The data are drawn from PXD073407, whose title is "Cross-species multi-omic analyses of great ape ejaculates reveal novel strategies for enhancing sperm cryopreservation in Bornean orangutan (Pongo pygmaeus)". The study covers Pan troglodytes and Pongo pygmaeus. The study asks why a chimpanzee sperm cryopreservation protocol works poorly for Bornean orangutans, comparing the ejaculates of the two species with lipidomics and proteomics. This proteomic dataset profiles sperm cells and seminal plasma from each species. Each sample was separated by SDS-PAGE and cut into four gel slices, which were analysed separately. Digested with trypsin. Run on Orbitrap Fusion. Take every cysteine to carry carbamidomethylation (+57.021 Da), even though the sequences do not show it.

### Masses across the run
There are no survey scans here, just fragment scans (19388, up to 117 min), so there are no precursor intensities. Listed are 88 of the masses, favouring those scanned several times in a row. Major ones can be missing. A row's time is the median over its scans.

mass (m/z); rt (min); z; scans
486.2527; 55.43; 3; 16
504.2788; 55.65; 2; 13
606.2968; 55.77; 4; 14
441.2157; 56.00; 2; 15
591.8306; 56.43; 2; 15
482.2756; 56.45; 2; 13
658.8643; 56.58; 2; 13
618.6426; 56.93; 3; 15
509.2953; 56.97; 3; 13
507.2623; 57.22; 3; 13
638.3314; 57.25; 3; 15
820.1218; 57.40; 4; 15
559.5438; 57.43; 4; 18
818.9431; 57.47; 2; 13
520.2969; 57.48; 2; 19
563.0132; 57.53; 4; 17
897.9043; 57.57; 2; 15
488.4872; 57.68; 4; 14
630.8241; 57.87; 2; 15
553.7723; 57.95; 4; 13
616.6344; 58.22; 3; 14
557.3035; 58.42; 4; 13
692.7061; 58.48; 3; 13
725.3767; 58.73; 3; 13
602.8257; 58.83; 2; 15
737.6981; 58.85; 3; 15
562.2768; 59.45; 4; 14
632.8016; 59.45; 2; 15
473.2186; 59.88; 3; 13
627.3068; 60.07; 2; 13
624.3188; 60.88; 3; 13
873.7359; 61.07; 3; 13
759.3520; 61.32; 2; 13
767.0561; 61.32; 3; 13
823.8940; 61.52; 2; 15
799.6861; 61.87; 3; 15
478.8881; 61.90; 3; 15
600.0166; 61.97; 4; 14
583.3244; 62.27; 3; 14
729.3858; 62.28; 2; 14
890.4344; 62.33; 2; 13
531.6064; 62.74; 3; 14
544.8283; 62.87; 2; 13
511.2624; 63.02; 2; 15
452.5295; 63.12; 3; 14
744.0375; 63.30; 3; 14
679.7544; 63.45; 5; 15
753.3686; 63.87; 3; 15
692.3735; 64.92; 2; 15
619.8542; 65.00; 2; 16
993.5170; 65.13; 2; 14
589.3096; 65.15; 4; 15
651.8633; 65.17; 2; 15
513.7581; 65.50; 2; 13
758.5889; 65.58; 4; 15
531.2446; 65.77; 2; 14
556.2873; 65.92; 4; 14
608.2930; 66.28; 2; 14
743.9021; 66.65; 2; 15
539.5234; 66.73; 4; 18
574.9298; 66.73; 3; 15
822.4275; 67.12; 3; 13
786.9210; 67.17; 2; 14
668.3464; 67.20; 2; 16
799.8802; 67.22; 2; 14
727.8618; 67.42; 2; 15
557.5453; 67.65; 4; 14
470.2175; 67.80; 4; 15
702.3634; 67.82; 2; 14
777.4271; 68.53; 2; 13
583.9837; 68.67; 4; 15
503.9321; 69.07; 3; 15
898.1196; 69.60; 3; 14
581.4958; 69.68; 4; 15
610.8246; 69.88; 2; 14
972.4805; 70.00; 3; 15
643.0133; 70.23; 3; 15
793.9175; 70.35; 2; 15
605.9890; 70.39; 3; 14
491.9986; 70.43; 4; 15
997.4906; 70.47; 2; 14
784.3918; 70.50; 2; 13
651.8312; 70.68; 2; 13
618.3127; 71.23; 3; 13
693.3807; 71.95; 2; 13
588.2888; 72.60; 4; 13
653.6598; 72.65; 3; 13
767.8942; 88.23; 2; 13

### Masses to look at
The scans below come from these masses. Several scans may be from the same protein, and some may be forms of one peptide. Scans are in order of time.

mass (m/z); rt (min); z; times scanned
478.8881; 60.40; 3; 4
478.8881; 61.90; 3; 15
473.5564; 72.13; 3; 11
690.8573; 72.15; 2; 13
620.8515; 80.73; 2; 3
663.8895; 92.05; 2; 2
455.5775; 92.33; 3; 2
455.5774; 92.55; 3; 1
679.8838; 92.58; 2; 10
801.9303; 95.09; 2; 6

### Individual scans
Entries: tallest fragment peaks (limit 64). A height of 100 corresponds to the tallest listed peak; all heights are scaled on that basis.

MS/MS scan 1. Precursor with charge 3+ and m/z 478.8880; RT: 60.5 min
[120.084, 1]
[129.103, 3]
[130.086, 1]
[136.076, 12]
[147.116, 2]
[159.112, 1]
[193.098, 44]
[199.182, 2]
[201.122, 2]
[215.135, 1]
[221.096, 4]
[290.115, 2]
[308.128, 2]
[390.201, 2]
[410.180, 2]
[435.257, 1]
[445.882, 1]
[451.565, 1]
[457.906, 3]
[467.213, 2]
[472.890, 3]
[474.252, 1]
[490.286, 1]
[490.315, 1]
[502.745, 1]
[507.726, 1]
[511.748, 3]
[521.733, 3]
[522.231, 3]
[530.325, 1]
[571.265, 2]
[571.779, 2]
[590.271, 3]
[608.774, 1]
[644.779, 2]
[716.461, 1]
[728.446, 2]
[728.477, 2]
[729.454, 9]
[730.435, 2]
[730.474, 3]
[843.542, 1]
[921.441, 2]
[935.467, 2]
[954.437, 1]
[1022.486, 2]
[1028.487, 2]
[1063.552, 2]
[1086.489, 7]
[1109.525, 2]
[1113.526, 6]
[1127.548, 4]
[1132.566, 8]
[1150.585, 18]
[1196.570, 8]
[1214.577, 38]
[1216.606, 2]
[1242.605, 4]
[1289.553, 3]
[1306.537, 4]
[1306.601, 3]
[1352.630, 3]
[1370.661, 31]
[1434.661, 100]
Identified fragments: no ion series assigned
Interpretation: unassigned

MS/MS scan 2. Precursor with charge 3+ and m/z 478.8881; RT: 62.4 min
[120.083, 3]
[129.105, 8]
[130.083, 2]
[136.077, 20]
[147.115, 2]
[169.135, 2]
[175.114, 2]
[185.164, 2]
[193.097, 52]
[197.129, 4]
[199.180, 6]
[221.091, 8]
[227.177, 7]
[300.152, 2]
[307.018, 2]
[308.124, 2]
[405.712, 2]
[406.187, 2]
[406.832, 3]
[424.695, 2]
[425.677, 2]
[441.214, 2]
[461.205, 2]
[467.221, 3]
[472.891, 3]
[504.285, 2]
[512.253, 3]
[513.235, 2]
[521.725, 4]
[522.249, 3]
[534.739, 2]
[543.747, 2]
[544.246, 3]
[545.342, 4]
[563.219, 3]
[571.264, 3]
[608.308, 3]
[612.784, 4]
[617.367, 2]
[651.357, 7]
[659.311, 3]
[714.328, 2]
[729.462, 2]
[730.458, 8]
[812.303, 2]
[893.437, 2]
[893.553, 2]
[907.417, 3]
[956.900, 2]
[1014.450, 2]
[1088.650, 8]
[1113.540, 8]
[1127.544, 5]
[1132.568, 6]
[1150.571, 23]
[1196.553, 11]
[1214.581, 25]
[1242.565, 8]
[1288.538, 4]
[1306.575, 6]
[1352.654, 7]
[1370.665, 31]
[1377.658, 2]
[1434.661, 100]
Identified fragments: no ion series assigned
Interpretation: unassigned

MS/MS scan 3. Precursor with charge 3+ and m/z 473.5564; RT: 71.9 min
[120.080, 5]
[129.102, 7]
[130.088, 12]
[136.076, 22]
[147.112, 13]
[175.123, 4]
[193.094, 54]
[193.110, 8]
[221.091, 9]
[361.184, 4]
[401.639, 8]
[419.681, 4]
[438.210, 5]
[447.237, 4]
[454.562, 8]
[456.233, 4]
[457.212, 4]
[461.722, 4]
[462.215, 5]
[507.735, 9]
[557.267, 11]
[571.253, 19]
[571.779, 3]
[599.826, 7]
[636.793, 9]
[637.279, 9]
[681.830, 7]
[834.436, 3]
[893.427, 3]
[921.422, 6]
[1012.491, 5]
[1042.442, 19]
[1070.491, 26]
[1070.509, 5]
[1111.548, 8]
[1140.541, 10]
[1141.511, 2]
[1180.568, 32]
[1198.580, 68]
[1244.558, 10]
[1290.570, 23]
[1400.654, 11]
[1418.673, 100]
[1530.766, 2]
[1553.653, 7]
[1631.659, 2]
Identified fragments:
129.102	y1-18
130.088	y1-17
136.076	imm. Y
147.112	y1
193.094	a2
221.091	b2
1012.491	y9
1042.442	b10
1111.548	y10
1141.511	b11
1180.568	y11-18
1198.580	y11
Interpretation: GYSVGGLLQEVMK with a calcium ion in place of two protons (+37.947 Da); the site is not settled, fairly confident, 90%
From: AKAP4 isoform 1 (CK820_G0047716, A0A2J8JH75)

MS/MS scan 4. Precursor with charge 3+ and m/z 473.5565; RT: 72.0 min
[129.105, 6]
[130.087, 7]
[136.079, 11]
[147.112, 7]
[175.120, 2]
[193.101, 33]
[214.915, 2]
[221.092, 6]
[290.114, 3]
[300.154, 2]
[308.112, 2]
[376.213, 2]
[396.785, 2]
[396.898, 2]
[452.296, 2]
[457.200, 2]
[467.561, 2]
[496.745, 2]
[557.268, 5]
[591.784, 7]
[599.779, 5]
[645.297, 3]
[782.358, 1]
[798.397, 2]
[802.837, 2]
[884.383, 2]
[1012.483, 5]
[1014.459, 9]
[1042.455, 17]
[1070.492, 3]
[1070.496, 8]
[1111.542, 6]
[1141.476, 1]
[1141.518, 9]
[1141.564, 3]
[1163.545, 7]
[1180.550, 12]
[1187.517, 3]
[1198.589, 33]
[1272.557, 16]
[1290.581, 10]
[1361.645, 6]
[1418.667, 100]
The same precursor as scan 3 and at about the same time. The peaks in common include scan 3's b2, b10, b11, y1, y9, y10 and y11.
Identified fragments:
130.087	y1-17
136.079	imm. Y
147.112	y1
221.092	b2
290.114	b3-18
467.561	p-18^3
1012.483	y9
1014.459	a10
1042.455	b10
1111.542	y10
1141.518	b11
1180.550	y11-18
1198.589	y11
1272.557	b12
1361.645	y12
1418.667	p
Interpretation: GYSVGGLLQEVMK with a calcium ion in place of two protons (+37.947 Da) (unlocalised), fairly confident, 90%
From: AKAP4 isoform 1 (CK820_G0047716, A0A2J8JH75)

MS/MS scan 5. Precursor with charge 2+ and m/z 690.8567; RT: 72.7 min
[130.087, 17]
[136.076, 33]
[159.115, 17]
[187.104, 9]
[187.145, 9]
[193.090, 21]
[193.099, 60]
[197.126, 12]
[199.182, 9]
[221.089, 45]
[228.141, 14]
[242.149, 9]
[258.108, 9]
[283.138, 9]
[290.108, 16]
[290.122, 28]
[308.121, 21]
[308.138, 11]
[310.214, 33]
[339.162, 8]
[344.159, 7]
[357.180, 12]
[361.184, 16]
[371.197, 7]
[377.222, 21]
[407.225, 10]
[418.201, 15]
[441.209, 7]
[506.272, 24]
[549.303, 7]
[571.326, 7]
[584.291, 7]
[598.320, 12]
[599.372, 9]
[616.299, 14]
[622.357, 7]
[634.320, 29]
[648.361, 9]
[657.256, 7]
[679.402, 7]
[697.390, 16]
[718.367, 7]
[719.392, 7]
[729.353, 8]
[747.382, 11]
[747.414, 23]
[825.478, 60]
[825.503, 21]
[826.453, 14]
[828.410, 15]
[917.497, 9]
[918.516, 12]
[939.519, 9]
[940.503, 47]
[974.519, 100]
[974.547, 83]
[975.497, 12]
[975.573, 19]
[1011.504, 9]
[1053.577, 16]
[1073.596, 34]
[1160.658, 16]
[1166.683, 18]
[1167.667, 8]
Compared with scan 3, the neutral mass is about 37.95 Da lighter. Shared peaks include scan 3's b2. Shifted by that mass: that scan's y9 to 974.547, y10 to 1073.596.
Identified fragments:
130.087	y1-17
136.076	imm. Y
193.099	a2
221.089	b2
290.108	b3-18
308.121	b3
357.180	internal-QEV
377.222	y3
506.272	y4
616.299	b7-18
634.320	b7
747.414	b8
917.497	y8
974.547	y9
1073.596	y10
Interpretation: GYSVGGLLQEVMK, confident, 99%
From: AKAP4 isoform 1 (CK820_G0047716, A0A2J8JH75)

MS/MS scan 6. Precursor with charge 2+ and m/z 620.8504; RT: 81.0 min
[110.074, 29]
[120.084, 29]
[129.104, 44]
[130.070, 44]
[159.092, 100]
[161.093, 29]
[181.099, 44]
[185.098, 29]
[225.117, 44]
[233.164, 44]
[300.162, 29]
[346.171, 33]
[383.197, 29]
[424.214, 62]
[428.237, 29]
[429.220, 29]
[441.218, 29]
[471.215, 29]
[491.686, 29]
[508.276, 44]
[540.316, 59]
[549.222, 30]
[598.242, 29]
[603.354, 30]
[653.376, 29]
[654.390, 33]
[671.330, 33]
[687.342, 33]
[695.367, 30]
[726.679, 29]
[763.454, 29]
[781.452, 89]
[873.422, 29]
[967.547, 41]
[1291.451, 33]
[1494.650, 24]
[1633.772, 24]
Identified fragments:
159.092	imm. W
161.093	y2
424.214	b4-17
540.316	b5
763.454	b7-18
781.452	b7
967.547	b8
Interpretation: QLQAVLQWIAA, leaning, 75%
From: AKAP4 isoform 1 (CK820_G0047716, A0A2J8JH75), if the peptide is right

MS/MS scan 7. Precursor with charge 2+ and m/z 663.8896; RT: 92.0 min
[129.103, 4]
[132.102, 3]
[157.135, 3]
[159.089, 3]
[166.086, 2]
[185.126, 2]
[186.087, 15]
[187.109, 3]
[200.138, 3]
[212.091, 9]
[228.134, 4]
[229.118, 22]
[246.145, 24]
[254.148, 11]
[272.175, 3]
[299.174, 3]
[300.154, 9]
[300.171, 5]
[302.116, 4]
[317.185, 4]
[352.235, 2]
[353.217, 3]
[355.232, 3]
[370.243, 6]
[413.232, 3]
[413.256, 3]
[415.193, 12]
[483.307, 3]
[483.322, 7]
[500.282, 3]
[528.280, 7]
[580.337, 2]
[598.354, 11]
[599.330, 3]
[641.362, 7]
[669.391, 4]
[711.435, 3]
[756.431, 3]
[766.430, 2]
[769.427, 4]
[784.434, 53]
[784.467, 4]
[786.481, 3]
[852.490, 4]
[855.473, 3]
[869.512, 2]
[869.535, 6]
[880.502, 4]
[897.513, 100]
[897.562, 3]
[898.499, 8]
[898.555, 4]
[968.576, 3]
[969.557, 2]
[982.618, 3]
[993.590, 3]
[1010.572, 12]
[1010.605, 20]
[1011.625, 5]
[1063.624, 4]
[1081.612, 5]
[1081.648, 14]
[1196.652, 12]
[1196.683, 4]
Identified fragments:
132.102	y1
186.087	internal-AN
228.134	y2-18
229.118	y2-17
246.145	y2
272.175	internal-WL-28
299.174	y3-18
300.154	y3-17
300.171	internal-WL
317.185	y3
352.235	b3-18
353.217	b3-17
355.232	internal-QLL
370.243	b3
413.232	y4-17
413.256	internal-WLL
483.322	b4
528.280	internal-LLDW
580.337	b5-18
598.354	b5
766.430	b6-18
784.434	b6
880.502	b7-17
897.513	b7
993.590	b8-17
1010.605	b8
1063.624	b9-18
1081.648	b9
Interpretation: KQLLDWLLANL, confident, 99%
From: AKAP4 isoform 1 (CK820_G0047716, A0A2J8JH75)

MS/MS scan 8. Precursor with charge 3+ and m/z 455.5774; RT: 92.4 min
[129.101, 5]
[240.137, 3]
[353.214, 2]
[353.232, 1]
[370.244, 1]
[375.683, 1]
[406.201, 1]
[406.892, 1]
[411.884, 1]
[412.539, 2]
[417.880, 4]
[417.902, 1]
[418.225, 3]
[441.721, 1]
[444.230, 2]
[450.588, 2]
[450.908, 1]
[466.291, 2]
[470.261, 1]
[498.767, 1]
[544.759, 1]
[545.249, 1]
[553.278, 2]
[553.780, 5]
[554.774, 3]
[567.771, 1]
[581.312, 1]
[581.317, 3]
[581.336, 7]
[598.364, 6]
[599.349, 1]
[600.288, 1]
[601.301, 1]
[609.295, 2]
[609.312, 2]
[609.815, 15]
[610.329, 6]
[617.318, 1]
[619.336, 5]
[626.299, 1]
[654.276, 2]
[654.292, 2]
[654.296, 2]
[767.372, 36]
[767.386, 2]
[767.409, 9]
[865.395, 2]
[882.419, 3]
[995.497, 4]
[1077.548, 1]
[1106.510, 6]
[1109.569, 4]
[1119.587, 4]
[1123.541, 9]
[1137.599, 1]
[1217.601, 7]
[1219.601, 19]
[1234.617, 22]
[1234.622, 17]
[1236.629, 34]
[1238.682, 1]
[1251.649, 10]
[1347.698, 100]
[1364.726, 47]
Identified fragments: no ion series assigned
Interpretation: unidentified

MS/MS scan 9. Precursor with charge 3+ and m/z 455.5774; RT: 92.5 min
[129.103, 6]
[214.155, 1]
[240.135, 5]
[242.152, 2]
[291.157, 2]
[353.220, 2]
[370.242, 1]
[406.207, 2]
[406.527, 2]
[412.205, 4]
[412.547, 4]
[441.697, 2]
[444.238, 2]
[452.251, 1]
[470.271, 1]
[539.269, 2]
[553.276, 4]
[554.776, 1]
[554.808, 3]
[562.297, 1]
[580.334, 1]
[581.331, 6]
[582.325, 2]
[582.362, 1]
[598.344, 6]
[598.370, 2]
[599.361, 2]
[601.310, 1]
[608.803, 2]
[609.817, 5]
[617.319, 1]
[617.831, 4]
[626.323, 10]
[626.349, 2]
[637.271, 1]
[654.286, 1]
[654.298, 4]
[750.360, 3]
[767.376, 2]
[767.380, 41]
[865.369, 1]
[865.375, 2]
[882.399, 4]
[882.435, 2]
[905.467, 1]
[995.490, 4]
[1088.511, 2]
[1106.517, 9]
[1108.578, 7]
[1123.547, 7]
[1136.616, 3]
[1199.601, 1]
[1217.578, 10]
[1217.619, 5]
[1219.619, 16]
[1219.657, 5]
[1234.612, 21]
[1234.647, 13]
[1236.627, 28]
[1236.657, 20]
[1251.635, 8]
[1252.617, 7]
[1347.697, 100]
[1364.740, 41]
Identified fragments: no ion series assigned
Interpretation: no reliable match

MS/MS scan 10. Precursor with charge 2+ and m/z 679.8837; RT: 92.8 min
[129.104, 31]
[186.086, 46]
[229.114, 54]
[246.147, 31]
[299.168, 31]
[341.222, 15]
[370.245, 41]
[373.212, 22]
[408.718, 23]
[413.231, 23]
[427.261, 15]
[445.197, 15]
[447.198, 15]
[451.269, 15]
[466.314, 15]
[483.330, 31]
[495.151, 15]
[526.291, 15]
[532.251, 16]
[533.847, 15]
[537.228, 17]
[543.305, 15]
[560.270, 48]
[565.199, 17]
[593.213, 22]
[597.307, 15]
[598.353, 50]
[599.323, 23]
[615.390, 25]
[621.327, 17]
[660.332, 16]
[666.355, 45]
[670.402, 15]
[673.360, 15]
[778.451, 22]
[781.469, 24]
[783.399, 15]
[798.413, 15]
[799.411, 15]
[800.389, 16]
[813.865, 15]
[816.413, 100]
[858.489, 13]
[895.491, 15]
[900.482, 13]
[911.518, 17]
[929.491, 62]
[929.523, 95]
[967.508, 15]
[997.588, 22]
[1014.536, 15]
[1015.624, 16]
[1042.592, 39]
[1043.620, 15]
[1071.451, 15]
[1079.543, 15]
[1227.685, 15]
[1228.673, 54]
Relative to scan 7, this peptide measures about 31.99 Da heavier. Shared peaks include scan 7's b3, b4, b5 and y2. Shifted by that mass: that scan's b6 to 816.413, b8 to 1042.592.
Identified fragments:
229.114	y2-17
246.147	y2
370.245	b3
408.718	b6^2
483.330	b4
560.270	internal-LLDW(diox)
598.353	b5
798.413	b6-18
799.411	b6-17
816.413	b6
929.523	b7
1042.592	b8
1227.685	b10
Interpretation: KQLLDW(diox)LLANL, fairly confident, 90%
From: AKAP4 isoform 1 (CK820_G0047716, A0A2J8JH75)

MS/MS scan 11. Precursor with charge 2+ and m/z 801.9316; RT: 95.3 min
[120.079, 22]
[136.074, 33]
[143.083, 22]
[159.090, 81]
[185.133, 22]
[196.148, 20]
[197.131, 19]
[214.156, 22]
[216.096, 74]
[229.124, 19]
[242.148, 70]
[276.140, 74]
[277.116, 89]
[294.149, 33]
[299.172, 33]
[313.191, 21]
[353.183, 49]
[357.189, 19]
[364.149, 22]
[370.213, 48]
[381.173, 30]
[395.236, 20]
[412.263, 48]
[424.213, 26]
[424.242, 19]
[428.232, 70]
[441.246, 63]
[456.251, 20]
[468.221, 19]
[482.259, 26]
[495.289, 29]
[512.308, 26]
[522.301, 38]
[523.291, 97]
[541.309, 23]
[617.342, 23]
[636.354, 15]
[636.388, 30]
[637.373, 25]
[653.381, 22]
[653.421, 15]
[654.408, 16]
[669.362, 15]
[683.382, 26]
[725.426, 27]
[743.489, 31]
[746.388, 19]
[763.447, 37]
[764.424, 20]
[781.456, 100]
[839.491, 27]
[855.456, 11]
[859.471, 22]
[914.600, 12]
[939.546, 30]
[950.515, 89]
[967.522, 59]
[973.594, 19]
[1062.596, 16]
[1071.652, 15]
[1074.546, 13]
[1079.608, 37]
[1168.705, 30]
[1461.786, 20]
Identified fragments:
120.079	imm. F
143.083	internal-AA
159.090	imm. W
214.156	a2
216.096	internal-SQ
242.148	b2
277.116	y2-17
294.149	y2
299.172	internal-QAV
353.183	b3-17
364.149	y3-17
370.213	b3
381.173	y3
424.213	b4-17
428.232	internal-LQW
441.246	b4
522.301	b5-18
523.291	b5-17
541.309	internal-LQWI
763.447	b7-18
764.424	b7-17
781.456	b7
939.546	a8
950.515	b8-17
967.522	b8
1062.596	b9-18
Interpretation: QLQAVLQWIAASQF, confident, 99%
From: AKAP4 isoform 1 (CK820_G0047716, A0A2J8JH75)

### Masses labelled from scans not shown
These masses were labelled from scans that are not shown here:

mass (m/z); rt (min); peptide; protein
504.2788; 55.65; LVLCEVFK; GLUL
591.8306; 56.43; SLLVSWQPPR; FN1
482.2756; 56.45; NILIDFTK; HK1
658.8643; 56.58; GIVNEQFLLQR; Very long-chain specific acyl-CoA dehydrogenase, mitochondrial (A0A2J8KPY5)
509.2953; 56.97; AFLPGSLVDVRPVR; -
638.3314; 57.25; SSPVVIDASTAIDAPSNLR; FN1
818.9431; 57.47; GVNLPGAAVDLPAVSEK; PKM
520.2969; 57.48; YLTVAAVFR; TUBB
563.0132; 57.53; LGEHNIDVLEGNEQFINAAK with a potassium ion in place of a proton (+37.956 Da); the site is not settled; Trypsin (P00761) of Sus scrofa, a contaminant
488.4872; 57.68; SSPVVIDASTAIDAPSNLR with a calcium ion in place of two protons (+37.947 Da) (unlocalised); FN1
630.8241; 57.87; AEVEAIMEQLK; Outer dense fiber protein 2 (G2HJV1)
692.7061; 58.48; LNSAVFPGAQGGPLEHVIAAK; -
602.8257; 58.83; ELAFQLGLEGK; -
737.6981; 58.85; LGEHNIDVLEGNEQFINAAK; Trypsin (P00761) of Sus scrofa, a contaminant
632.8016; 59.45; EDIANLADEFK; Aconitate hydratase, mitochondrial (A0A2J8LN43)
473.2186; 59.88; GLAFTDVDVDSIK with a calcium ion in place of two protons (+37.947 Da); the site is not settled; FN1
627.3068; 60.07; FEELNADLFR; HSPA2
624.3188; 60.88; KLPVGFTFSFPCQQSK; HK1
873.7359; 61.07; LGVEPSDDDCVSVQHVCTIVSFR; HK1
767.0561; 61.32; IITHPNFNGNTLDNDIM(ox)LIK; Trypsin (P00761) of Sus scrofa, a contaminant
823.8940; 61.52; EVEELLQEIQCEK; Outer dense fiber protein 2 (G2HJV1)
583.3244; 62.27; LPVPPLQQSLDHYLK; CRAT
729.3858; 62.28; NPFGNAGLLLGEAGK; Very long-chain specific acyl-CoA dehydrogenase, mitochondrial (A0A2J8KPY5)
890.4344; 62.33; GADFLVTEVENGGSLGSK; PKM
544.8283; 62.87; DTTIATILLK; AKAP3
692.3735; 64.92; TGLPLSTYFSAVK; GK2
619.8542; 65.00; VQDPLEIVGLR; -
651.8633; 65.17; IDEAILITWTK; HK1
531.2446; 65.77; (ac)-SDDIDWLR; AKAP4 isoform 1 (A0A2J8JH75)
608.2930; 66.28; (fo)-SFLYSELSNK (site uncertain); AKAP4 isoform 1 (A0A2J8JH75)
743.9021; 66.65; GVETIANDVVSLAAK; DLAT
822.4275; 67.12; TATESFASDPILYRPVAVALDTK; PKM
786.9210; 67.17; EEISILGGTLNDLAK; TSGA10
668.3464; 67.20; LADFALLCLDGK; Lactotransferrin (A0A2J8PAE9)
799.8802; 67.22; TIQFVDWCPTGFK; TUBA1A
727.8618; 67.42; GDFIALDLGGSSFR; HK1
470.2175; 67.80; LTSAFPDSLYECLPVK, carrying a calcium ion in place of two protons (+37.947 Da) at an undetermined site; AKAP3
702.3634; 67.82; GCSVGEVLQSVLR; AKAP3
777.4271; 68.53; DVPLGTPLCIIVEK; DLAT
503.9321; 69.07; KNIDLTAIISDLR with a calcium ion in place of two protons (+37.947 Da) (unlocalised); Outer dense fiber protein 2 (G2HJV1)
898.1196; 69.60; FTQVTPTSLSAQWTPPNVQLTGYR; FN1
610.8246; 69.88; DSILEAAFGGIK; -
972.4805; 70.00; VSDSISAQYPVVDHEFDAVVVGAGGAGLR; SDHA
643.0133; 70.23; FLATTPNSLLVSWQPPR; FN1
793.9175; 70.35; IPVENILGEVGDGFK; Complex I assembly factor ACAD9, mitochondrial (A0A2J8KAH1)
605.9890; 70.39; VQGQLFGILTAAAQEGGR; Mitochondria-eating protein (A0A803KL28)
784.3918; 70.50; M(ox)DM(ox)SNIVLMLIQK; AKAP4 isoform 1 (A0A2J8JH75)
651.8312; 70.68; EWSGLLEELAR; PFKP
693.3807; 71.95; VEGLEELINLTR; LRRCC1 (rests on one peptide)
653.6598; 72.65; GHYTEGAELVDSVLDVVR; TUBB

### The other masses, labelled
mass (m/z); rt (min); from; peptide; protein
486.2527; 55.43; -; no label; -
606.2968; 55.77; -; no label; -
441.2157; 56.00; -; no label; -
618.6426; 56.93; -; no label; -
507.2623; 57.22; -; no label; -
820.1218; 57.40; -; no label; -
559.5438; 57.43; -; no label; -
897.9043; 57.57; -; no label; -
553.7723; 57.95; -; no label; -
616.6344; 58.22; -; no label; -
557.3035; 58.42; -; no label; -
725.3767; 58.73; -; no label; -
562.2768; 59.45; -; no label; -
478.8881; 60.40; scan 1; no label; -
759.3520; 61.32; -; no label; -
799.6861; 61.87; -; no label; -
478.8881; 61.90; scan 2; no label; -
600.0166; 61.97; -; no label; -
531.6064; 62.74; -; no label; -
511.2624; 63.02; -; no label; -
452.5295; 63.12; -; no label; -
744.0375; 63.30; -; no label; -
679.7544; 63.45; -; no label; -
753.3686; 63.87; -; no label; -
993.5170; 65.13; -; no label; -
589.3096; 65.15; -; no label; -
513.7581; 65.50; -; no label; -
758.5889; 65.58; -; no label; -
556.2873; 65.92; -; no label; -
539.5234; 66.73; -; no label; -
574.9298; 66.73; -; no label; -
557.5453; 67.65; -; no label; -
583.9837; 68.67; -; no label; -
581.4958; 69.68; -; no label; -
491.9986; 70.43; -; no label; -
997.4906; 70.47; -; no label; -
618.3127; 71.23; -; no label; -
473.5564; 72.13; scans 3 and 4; GYSVGGLLQEVMK, carrying a calcium ion in place of two protons (+37.947 Da) at an undetermined site; AKAP4 isoform 1 (A0A2J8JH75)
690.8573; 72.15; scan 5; GYSVGGLLQEVMK; AKAP4 isoform 1 (A0A2J8JH75)
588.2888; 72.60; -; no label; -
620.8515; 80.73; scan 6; QLQAVLQWIAA (uncertain); AKAP4 isoform 1 (A0A2J8JH75), if the peptide is right
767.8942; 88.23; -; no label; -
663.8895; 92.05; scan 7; KQLLDWLLANL; AKAP4 isoform 1 (A0A2J8JH75)
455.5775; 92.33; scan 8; no label; -
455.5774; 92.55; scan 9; no label; -
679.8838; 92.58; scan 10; KQLLDW(diox)LLANL; AKAP4 isoform 1 (A0A2J8JH75)
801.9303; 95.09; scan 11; QLQAVLQWIAASQF; AKAP4 isoform 1 (A0A2J8JH75)

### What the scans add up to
- Scans 3, 4, 5, 7, 10 and 11: 3 peptides of AKAP4 isoform 1 (CK820_G0047716, A0A2J8JH75). These scans cover residues 773-786, 815-827 and 844-854 of its 854 residues. Scan 6 may belong here too.